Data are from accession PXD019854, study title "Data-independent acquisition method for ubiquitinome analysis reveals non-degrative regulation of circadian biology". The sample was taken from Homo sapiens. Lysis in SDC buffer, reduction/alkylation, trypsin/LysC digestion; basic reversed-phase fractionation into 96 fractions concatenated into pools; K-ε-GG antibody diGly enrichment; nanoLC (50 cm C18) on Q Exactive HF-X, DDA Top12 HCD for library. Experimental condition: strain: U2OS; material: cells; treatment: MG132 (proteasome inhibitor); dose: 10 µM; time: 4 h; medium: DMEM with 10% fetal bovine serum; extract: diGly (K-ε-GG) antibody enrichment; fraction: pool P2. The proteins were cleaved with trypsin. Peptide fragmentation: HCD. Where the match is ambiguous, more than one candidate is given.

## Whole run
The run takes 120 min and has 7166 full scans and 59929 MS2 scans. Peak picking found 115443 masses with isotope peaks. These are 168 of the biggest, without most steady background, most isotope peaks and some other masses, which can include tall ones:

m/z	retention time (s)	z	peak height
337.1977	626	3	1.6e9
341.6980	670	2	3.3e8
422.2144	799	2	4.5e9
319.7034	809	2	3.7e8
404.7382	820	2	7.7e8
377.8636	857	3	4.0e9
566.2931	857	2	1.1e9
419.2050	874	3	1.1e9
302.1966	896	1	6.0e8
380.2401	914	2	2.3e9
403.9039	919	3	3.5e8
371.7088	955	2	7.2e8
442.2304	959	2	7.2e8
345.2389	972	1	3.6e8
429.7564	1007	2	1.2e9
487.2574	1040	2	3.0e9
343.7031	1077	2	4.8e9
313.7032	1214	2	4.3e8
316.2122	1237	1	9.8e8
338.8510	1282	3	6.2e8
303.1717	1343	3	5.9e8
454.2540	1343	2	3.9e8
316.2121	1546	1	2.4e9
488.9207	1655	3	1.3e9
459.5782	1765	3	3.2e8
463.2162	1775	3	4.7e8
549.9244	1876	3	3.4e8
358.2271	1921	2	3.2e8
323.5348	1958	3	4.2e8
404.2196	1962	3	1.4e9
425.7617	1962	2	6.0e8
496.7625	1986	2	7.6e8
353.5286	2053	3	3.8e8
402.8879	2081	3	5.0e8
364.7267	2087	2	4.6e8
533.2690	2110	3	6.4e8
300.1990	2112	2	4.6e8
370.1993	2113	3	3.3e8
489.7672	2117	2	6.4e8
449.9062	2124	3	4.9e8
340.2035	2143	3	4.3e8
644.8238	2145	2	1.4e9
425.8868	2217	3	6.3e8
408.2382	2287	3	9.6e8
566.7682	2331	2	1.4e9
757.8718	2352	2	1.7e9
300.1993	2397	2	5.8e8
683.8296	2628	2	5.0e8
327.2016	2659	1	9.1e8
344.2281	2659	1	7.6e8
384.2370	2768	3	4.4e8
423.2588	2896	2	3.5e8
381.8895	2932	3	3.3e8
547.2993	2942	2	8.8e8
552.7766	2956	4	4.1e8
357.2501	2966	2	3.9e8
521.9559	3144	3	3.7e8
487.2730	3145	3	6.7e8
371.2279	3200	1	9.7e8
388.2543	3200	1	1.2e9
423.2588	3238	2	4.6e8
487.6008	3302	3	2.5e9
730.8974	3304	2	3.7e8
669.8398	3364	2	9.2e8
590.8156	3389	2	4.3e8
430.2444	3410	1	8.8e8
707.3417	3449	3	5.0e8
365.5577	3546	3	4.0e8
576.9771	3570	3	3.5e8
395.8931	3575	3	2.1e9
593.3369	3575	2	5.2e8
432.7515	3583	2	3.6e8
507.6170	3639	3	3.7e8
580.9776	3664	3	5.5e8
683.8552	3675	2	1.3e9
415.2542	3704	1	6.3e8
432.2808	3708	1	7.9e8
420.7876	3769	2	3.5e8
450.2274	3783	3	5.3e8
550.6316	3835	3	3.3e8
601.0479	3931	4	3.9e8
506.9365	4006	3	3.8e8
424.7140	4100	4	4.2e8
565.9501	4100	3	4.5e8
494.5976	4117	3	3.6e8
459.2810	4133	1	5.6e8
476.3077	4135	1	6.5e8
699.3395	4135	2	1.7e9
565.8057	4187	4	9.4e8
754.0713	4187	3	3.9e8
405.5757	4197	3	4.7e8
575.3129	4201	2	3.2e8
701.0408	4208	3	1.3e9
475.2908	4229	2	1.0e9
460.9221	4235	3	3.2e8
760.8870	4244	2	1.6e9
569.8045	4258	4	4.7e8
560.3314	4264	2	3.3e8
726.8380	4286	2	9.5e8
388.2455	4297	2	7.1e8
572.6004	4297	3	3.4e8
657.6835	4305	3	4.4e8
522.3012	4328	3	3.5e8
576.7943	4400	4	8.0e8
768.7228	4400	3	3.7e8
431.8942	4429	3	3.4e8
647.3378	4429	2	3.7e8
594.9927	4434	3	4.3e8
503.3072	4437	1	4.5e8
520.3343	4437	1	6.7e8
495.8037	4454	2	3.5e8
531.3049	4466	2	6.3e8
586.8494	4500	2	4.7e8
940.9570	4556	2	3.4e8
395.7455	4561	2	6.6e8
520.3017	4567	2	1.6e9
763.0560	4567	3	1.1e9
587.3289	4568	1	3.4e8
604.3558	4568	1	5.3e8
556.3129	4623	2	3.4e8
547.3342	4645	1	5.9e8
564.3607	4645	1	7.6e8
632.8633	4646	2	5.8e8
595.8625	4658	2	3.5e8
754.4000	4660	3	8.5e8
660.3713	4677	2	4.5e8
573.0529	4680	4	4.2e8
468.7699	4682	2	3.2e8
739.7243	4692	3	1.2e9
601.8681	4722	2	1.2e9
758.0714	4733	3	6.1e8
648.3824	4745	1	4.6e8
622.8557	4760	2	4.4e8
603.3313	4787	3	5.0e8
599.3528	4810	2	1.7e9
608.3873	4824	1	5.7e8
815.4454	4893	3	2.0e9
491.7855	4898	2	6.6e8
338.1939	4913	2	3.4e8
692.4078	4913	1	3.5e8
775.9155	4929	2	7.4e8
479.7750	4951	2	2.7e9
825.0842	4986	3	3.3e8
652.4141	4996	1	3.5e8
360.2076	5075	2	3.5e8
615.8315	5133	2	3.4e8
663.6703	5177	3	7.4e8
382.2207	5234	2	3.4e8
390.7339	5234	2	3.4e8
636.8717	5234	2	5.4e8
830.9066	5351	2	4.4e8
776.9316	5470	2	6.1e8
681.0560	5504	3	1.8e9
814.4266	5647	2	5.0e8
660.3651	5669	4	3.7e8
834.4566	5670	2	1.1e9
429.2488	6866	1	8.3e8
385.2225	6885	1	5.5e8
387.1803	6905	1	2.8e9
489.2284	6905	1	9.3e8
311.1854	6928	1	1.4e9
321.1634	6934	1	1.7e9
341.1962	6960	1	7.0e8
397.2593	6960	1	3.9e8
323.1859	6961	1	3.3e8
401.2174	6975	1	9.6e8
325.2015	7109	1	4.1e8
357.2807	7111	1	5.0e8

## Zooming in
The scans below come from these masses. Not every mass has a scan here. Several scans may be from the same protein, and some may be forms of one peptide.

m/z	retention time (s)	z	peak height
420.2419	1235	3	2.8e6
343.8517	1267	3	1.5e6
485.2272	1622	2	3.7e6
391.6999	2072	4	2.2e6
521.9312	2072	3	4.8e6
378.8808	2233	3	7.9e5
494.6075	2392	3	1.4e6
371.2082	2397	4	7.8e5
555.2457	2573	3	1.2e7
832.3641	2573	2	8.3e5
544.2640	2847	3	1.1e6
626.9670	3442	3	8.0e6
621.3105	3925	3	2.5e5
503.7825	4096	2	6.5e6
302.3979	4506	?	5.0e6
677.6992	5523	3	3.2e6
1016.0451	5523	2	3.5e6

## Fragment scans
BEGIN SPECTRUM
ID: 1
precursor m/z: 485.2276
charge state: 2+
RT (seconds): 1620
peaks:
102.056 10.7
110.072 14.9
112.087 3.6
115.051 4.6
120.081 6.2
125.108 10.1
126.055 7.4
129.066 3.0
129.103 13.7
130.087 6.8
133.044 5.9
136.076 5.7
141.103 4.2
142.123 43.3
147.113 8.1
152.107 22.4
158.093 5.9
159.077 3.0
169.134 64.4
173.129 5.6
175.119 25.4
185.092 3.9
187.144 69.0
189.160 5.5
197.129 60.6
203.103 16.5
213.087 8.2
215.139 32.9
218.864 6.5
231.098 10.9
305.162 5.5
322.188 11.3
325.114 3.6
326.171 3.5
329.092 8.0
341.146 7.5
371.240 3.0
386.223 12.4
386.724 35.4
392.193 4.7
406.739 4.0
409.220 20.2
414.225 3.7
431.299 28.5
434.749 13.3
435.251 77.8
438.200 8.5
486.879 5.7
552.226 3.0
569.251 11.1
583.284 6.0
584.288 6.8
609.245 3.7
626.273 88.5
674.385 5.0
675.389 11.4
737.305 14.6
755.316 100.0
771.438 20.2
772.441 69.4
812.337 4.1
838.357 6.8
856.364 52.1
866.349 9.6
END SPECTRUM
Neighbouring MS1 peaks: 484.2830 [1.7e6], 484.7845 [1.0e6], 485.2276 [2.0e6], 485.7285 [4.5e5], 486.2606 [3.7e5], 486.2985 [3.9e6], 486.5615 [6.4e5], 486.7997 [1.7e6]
Sequence: LTEGC(+57.02)SFR [firm]
Matched peaks:
102.056,imm E
112.087,imm R-NH3
120.081,imm F
133.044,imm C(cam)
158.093,y1-NH3+
175.119,y1+
187.144,a2+
197.129,b2-H2O+
203.103,int. TE-CO
213.087,int. TE-H2O
215.139,b2+
231.098,int. TE
305.162,y2-NH3+
322.188,y2+
326.171,b3-H2O+
392.193,y3-NH3+
409.220,y3+
552.226,y4-NH3+
569.251,y4+
609.245,y5-NH3+
626.273,y5+
737.305,y6-H2O+
755.316,y6+
838.357,y7-H2O+
856.364,y7+

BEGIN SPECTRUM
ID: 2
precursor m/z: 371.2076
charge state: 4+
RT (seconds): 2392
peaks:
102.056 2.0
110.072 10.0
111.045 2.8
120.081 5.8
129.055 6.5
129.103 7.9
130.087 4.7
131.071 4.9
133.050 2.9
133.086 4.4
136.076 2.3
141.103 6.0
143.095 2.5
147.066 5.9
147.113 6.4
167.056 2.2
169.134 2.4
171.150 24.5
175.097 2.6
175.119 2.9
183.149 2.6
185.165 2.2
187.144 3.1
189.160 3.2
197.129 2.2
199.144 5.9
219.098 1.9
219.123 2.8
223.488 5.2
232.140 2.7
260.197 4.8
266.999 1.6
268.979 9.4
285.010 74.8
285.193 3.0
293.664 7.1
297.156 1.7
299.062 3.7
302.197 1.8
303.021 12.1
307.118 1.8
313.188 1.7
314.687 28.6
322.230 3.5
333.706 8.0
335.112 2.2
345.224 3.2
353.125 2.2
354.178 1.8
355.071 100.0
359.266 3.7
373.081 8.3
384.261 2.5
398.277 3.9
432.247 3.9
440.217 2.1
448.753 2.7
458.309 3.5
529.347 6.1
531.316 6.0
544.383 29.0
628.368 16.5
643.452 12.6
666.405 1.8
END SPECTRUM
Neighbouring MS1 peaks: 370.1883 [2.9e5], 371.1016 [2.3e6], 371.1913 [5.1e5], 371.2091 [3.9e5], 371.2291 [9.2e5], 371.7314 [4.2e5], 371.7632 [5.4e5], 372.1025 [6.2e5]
Sequence: EK(+114.04)TLTEHALLGR [good]
Matched peaks:
102.056,a1+
110.072,imm H
175.119,y1+
232.140,y2+
293.664,b4++
333.706,y6++
345.224,y3+
354.178,b2-H2O+
448.753,y8++
458.309,y4+
529.347,y5+
666.405,y6+

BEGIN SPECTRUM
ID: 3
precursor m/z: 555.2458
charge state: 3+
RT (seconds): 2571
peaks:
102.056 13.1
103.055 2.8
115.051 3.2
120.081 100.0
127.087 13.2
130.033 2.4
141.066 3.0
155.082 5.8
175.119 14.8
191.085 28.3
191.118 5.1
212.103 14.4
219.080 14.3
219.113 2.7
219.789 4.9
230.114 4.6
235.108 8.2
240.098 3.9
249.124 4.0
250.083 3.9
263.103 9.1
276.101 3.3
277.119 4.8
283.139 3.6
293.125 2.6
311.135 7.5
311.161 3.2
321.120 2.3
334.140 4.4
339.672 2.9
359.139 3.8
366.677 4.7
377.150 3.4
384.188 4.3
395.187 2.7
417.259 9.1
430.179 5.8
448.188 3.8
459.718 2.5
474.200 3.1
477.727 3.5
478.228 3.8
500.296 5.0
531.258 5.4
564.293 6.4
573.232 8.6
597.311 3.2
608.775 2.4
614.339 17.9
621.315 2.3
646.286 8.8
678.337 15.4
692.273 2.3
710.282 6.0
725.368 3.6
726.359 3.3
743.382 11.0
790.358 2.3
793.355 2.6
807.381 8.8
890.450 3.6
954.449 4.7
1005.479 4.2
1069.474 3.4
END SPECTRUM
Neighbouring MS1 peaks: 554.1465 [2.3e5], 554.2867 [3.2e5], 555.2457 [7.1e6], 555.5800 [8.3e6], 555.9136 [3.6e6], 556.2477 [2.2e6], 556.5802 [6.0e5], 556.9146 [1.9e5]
Sequence: M(+15.99)AGTAFDFENM(+15.99)K(+114.04)R [firm]
Matched peaks:
102.056,imm E
120.081,imm F
155.082,b2-CH4SO+
175.119,y1+
191.085,a2+
191.118,int. AF-CO
212.103,b3-CH4SO+
219.080,b2+
219.113,int. AF
230.114,int. AGT
235.108,int. FD-CO
249.124,int. FE-CO
263.103,int. FD
276.101,b3+
277.119,int. FE
334.140,int. AFD
339.672,y4++
359.139,b4-H2O+
377.150,b4+
384.188,b5-CH4SO+
395.187,y5-H2O++
417.259,y2+
430.179,b5-H2O+
448.188,b5+
477.727,y6++
478.228,y6++ iso1
500.296,y3-CH4SO+
531.258,b6-CH4SO+
564.293,y3+
608.775,y8++
614.339,y4-CH4SO+
646.286,b7-CH4SO+
678.337,y4+
692.273,b7-H2O+
710.282,b7+
743.382,y5-CH4SO+
790.358,y5-NH3+
793.355,b8-CH4SO+
807.381,y5+
890.450,y6-CH4SO+
954.449,y6+
1005.479,y7-CH4SO+
1069.474,y7+

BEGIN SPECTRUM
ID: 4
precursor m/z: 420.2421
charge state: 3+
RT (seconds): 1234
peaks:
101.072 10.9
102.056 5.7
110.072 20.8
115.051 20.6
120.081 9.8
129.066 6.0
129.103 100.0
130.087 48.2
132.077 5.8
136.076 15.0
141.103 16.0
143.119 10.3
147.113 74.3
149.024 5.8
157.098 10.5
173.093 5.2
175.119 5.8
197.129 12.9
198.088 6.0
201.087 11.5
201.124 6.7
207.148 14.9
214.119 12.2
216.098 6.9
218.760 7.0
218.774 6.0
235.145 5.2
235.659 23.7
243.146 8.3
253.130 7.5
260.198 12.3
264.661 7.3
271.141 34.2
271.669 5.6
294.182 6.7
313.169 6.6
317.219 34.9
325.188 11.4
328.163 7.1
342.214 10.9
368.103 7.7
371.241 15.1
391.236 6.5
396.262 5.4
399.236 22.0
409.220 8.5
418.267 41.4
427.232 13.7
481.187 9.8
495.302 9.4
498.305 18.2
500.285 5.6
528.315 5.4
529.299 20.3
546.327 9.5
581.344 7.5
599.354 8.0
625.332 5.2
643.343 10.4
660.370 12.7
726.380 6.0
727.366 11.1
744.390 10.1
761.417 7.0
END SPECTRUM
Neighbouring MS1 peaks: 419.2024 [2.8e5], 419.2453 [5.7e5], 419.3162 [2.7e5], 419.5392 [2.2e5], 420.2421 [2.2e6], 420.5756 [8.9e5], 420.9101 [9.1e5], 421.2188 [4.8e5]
Sequence: VK(+114.04)GVTNQTGLK [firm]
Matched peaks:
101.072,imm Q
129.103,y1-H2O+
130.087,y1-NH3+
147.113,y1+
157.098,int. GV
198.088,int. TN-H2O
201.124,y4-NH3++
216.098,int. TN
260.198,y2+
264.661,y5-H2O++
317.219,y3+
325.188,b2-NH3+
342.214,b2+
371.241,a3+
399.236,b3+
418.267,y4+
498.305,b4+
500.285,int. K(+114.04)GVT
528.315,y5-H2O+
529.299,y5-NH3+
546.327,y5+
581.344,b5-H2O+
599.354,b5+
643.343,y6-NH3+
660.370,y6+
744.390,y7-NH3+
761.417,y7+

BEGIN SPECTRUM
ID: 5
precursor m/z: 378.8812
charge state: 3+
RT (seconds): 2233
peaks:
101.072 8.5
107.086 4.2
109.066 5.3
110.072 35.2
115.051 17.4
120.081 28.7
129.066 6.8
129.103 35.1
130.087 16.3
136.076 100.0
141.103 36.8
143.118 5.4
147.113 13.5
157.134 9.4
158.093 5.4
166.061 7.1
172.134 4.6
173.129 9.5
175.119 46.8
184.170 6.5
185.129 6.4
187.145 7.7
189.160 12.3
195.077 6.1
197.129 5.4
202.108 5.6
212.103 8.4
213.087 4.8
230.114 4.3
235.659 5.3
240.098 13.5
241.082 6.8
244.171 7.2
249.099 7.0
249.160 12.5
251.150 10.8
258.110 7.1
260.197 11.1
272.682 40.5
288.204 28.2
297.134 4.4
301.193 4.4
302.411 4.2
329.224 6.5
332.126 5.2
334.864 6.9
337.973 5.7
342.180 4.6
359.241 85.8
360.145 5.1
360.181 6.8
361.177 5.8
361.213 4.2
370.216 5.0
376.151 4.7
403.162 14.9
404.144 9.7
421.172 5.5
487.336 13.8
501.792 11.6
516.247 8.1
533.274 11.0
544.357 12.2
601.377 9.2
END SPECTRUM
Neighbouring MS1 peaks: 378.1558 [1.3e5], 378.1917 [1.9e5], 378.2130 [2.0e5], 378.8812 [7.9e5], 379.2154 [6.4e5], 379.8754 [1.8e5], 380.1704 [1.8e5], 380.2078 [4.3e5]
Sequence: QEYLK(+114.04)ALR [firm]
Matched peaks:
101.072,a1+
136.076,imm Y
157.134,int. AL-CO
158.093,y1-NH3+
175.119,y1+
185.129,int. AL
230.114,a2+
240.098,b2-H2O+
241.082,b2-NH3+
258.110,b2+
288.204,y2+
301.193,y4++
359.241,y3+
403.162,b3-H2O+
404.144,b3-NH3+
421.172,b3+
516.247,b4-H2O+
601.377,y4+

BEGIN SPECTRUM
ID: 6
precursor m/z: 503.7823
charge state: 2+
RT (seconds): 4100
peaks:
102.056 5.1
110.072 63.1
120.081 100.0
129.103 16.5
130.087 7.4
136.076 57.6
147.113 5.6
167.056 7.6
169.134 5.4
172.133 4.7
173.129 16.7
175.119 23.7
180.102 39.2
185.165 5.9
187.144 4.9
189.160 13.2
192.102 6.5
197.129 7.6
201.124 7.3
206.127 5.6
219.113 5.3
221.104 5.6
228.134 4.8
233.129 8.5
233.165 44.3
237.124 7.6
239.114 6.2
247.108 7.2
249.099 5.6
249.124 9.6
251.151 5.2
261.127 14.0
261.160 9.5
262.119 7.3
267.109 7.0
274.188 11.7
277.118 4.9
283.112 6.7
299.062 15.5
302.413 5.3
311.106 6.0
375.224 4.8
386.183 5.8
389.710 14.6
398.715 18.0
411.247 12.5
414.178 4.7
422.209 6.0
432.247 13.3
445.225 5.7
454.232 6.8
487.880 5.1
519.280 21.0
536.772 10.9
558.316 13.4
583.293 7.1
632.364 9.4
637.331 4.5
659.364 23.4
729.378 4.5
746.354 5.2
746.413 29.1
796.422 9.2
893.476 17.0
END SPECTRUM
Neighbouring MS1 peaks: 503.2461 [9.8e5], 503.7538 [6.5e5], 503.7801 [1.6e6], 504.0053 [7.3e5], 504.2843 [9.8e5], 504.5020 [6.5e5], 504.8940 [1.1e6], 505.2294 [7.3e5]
Sequence: not identified

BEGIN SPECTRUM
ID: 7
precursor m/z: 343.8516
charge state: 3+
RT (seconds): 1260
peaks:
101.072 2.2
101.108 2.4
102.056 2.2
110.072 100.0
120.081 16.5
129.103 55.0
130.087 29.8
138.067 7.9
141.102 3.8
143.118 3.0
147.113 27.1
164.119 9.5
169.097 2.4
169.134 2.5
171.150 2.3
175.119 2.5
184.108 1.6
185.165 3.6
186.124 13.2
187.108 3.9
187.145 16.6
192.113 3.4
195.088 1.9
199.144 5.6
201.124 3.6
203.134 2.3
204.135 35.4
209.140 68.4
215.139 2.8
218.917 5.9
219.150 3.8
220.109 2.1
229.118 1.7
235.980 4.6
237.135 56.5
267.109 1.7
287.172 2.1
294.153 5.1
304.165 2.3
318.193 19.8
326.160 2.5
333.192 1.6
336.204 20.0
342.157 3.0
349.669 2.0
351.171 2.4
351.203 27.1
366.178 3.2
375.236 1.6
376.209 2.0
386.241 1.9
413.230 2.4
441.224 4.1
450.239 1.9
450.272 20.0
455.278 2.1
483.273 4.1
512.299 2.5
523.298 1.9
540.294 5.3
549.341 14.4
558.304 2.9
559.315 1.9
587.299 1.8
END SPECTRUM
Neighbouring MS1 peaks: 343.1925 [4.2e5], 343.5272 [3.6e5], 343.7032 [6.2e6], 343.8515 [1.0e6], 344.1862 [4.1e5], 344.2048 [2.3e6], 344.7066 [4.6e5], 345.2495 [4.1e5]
Sequence: TLVEHVGM(+15.99)K [fair]; alternatively TLVEHVM(+15.99)GK [speculative]
The order of two neighbouring residues is in doubt.
Matched peaks, assuming the first:
101.108,imm K
102.056,imm E
110.072,imm H
129.103,y1-H2O+
130.087,y1-NH3+
147.113,y1+
187.145,a2+
215.139,b2+
287.172,y3-CH4SO+
349.669,y6-H2O++
351.171,y3+
366.178,int. VEH
386.241,y4-CH4SO+
450.239,y4+
523.298,y5-CH4SO+
587.299,y5+

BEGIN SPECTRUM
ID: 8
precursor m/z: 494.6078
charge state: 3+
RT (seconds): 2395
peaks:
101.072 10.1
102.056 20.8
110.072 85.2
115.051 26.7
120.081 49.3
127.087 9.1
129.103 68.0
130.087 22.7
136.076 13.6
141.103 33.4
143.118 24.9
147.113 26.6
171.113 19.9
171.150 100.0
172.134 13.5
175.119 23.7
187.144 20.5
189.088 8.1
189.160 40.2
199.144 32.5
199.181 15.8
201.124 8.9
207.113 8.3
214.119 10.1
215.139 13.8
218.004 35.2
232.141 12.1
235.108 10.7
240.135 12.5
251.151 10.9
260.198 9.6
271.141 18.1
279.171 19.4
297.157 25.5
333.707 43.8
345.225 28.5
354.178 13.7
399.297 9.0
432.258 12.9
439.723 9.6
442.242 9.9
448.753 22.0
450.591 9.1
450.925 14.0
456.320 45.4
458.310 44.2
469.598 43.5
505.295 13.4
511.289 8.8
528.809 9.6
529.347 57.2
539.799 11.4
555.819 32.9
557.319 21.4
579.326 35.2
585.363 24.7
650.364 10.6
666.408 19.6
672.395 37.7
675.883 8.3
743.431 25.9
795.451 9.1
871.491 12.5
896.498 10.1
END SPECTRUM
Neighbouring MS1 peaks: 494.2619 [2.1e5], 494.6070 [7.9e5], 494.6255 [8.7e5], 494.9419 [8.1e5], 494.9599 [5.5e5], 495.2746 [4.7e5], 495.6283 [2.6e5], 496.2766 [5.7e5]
The same neutral mass as scan 2, at another charge and at about the same time. The peaks in common include that scan's y1+, y2+, y3+, y4+, y5+, y6+, y6++ and y8++.
Sequence: EK(+114.04)TLTEHALLGR [firm]
Matched peaks:
102.056,a1+
110.072,imm H
175.119,y1+
232.141,y2+
333.707,y6++
345.225,y3+
354.178,b2-H2O+
448.753,y8++
458.310,y4+
505.295,y9++
529.347,y5+
555.819,y10++
666.408,y6+
795.451,y7+
896.498,y8+

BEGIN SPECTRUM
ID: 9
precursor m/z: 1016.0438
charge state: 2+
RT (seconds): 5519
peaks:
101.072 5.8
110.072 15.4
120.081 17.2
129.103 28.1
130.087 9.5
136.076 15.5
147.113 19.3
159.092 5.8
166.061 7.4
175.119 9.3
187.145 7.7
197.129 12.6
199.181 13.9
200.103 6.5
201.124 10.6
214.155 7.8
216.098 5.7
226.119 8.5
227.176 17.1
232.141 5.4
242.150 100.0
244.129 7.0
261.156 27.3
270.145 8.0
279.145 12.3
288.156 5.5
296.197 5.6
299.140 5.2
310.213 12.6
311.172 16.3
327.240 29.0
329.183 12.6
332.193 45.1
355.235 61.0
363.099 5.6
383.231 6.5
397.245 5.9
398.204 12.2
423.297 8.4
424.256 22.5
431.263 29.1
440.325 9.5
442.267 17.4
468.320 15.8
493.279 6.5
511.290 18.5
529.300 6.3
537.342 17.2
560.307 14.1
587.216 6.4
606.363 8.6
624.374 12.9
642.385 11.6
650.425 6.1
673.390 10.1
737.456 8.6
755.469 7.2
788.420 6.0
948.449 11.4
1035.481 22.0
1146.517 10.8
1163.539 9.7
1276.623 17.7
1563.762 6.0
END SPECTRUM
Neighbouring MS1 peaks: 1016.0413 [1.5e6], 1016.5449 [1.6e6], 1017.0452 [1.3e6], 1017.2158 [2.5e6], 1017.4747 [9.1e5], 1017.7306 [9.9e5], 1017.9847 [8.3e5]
Sequence: GAIILSSLLQSC(+57.02)DLEVANK [firm]
Matched peaks:
101.072,a2+
129.103,y1-H2O+
130.087,y1-NH3+
147.113,y1+
199.181,int. II-CO
201.124,int. LS
214.155,a3+
216.098,int. QS
227.176,int. II
242.150,b3+
244.129,y2-NH3+
261.156,y2+
270.145,int. LSS-H2O
288.156,int. LSS
311.172,int. LQS-H2O
327.240,a4+
329.183,int. LQS
332.193,y3+
355.235,b4+
363.099,int. SC(+57.02)D
431.263,y4+
440.325,a5+
442.267,int. SLLQ
468.320,b5+
537.342,b6-H2O+
560.307,y5+
624.374,b7-H2O+
642.385,b7+
673.390,y6+
737.456,b8-H2O+
755.469,b8+
788.420,y7+
948.449,y8+
1035.481,y9+
1146.517,y10-NH3+
1163.539,y10+
1276.623,y11+
1563.762,y14+

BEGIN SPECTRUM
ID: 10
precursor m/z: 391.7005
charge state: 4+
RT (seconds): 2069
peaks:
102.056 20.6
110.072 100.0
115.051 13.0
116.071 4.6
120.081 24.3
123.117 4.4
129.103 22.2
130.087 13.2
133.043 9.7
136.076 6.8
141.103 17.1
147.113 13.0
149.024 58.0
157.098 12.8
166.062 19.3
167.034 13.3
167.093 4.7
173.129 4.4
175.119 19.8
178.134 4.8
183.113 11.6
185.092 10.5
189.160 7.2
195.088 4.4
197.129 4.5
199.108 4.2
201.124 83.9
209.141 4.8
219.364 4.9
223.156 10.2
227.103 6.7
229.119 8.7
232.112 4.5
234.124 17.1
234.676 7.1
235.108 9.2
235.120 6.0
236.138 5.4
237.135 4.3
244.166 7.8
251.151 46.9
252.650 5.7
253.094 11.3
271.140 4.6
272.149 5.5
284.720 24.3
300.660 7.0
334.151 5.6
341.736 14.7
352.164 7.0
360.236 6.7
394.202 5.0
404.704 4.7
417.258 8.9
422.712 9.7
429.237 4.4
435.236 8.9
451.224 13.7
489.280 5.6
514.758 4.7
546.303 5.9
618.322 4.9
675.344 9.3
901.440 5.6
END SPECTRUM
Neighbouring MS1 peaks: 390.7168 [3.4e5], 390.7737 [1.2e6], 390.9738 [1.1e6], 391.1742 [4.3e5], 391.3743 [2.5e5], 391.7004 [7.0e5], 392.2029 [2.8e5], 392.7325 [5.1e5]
Sequence: DLLHPSPEEEK(+114.04)R [firm]
Matched peaks:
102.056,imm E
110.072,imm H
175.119,y1+
201.124,a2+
229.119,b2+
417.258,y2+
435.236,int. LHPS
451.224,y6++
546.303,y3+
675.344,y4+
901.440,y6+

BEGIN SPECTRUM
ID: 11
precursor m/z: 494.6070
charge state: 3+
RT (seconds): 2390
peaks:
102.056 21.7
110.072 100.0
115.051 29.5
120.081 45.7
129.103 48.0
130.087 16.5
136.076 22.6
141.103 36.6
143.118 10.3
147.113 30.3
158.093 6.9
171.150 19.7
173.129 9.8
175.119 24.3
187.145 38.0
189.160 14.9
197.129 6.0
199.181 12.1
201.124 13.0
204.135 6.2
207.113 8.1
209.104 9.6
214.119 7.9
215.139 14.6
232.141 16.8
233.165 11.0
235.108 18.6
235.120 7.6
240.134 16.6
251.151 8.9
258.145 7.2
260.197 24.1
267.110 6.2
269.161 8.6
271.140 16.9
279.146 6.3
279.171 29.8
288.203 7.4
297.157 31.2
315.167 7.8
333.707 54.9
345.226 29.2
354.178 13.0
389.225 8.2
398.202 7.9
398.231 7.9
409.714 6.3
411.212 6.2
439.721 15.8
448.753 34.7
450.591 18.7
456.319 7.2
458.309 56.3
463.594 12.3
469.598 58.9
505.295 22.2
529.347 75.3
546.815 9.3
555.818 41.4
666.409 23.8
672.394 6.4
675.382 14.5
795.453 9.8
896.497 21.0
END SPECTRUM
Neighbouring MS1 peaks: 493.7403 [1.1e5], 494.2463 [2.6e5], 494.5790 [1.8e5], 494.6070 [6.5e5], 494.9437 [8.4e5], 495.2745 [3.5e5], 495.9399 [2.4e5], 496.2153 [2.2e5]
The same neutral mass as scan 2, in a different charge state and at about the same time. Shared peaks include scan 2's y1+, y2+, y3+, y4+, y5+, y6+, y6++ and y8++.
Sequence: EK(+114.04)TLTEHALLGR [firm]
Matched peaks:
102.056,a1+
110.072,imm H
158.093,y1-NH3+
175.119,y1+
187.145,int. TL-CO
197.129,int. TL-H2O
209.104,int. HA
215.139,int. TL
232.141,y2+
267.110,int. EH
333.707,y6++
345.226,y3+
354.178,b2-H2O+
389.225,y7-H2O++
398.231,y7++
448.753,y8++
458.309,y4+
505.295,y9++
529.347,y5+
546.815,y10-H2O++
555.818,y10++
666.409,y6+
795.453,y7+
896.497,y8+

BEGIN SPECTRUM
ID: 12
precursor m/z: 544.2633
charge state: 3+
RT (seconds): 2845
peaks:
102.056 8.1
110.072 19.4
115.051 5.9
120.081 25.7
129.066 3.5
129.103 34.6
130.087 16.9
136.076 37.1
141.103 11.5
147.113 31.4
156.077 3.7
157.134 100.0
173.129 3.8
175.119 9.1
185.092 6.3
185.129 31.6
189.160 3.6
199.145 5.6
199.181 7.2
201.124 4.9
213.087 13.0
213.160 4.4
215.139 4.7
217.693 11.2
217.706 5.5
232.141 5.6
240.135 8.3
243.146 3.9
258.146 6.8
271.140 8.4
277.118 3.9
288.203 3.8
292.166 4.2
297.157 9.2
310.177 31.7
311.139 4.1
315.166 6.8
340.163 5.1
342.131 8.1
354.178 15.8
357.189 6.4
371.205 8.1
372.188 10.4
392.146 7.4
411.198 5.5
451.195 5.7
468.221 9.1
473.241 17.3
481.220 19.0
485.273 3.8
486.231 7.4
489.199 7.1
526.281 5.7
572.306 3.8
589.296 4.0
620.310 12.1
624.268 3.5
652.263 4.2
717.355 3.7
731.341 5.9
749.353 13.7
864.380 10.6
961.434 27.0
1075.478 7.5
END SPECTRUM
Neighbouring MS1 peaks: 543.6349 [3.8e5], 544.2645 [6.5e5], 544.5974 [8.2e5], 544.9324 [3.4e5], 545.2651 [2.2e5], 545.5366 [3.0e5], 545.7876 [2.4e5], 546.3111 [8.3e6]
Sequence: ALEK(+114.04)NPDEFYYK [firm]
Matched peaks:
102.056,imm E
120.081,imm F
129.103,y1-H2O+
130.087,y1-NH3+
136.076,imm Y
147.113,y1+
157.134,a2+
185.092,int. PD-CO
185.129,b2+
213.087,int. PD
277.118,int. EF
292.166,y2-H2O+
310.177,y2+
311.139,int. FY
342.131,int. PDE
354.178,int. EK(+114.04)-H2O
357.189,int. K(+114.04)N
372.188,int. EK(+114.04)
392.146,int. DEF
468.221,int. EK(+114.04)N-H2O
473.241,y3+
481.220,y7++
485.273,int. LEK(+114.04)
486.231,int. EK(+114.04)N
489.199,int. PDEF
620.310,y4+
652.263,int. PDEFY
731.341,y5-H2O+
749.353,y5+
864.380,y6+
961.434,y7+
1075.478,y8+

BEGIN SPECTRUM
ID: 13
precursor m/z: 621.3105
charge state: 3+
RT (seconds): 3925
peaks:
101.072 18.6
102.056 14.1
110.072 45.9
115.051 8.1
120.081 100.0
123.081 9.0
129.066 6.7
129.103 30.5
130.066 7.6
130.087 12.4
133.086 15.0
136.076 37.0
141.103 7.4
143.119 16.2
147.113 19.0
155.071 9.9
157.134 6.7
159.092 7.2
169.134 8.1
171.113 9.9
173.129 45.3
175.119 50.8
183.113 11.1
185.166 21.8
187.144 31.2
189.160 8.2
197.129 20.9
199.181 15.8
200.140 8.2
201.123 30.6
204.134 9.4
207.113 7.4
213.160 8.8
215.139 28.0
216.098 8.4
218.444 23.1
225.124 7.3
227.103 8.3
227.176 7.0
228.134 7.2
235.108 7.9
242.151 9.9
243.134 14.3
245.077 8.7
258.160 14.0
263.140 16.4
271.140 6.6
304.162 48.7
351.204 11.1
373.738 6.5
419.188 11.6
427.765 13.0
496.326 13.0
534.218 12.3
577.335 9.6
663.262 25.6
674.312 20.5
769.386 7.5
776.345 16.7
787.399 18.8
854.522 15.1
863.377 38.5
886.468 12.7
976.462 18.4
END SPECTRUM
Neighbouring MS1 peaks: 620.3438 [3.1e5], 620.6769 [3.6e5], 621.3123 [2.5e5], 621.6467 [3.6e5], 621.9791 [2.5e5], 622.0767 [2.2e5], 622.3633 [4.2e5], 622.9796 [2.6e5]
Sequence: SK(+114.04)TNELVLSLEDDER [firm]
Matched peaks:
102.056,imm E
175.119,y1+
207.113,b3-H2O++
304.162,y2+
419.188,y3+
534.218,y4+
663.262,y5+
674.312,b5+
769.386,b6-H2O+
776.345,y6+
787.399,b6+
863.377,y7+
886.468,b7+
976.462,y8+

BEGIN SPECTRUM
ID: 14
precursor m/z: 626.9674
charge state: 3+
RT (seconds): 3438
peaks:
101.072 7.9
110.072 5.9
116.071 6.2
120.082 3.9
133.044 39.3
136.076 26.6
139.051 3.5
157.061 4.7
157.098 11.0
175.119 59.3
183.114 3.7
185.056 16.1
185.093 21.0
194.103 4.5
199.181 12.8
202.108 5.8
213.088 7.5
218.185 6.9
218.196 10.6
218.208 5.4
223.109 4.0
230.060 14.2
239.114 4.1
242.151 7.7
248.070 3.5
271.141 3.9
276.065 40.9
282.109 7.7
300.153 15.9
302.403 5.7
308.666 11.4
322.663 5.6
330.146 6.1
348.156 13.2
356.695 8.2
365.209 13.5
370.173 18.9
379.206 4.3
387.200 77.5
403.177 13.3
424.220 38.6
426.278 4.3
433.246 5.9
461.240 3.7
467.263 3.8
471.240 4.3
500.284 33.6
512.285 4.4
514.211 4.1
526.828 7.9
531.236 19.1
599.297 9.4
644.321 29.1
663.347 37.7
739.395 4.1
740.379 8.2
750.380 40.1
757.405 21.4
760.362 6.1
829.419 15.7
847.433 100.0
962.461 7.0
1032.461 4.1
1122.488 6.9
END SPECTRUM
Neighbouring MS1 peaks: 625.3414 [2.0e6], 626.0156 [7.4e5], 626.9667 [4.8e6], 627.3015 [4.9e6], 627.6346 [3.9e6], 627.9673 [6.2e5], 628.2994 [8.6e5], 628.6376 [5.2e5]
Sequence: C(+57.02)K(+114.04)QLIC(+57.02)DPSYIPDR [firm]
Matched peaks:
101.072,imm Q
133.044,a1+
136.076,imm Y
157.098,int. PS-CO
175.119,y1+
185.093,int. PS
194.103,y3++
213.088,int. DP
242.151,int. QL
248.070,int. C(+57.02)D-CO
276.065,int. C(+57.02)D
322.663,b4++
330.146,int. PSY-H2O
348.156,int. PSY
370.173,y3-NH3+
379.206,b5++
387.200,y3+
403.177,b2+
424.220,y7++
461.240,int. PSYI
500.284,y4+
514.211,b3-NH3+
531.236,b3+
644.321,b4+
663.347,y5+
739.395,b5-H2O+
740.379,b5-NH3+
750.380,y6+
757.405,b5+
829.419,y7-H2O+
847.433,y7+
962.461,y8+
1032.461,b7+
1122.488,y9+

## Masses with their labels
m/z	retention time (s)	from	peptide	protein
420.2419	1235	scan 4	VK(+114.04)GVTNQTGLK	UTP11
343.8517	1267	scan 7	TLVEHVGM(+15.99)K (uncertain)	PUM3, if the peptide is right
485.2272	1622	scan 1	LTEGC(+57.02)SFR	RPS27 (or a close relative)
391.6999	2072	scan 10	DLLHPSPEEEK(+114.04)R	RPS27
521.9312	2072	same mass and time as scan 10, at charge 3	DLLHPSPEEEK(+114.04)R	RPS27
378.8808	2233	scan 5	QEYLK(+114.04)ALR	UTP11
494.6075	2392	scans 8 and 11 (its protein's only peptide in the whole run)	EK(+114.04)TLTEHALLGR	ZNF324 (rests on one peptide)
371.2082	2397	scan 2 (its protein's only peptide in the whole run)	EK(+114.04)TLTEHALLGR	ZNF324 (rests on one peptide)
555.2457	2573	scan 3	M(+15.99)AGTAFDFENM(+15.99)K(+114.04)R	GDI1
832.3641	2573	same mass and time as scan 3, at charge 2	M(+15.99)AGTAFDFENM(+15.99)K(+114.04)R	GDI1
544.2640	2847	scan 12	ALEK(+114.04)NPDEFYYK	UTP11
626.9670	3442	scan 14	C(+57.02)K(+114.04)QLIC(+57.02)DPSYIPDR	GDI1
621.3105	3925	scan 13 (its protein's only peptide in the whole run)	SK(+114.04)TNELVLSLEDDER	C2orf76 (rests on one peptide)
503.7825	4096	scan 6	not assigned	-
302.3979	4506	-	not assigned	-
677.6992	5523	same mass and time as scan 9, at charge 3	GAIILSSLLQSC(+57.02)DLEVANK	PUM3
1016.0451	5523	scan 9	GAIILSSLLQSC(+57.02)DLEVANK	PUM3

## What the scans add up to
- Scans 1 and 10: 2 peptides of Small ribosomal subunit protein eS27 (RPS27, P42677). These scans cover residues 6-17 and 73-80 of its 84 residues. 1 of the peptides could also come from a close relative.
- Scans 3 and 14: 2 peptides of Rab GDP dissociation inhibitor alpha (GDI1, P31150). These scans cover residues 277-290 and 424-436 of its 447 residues.
- Scans 4, 5 and 12: 3 peptides of Probable U3 small nucleolar RNA-associated protein 11 (UTP11, Q9Y3A2). These scans cover residues 48-55, 58-69 and 179-189 of its 253 residues.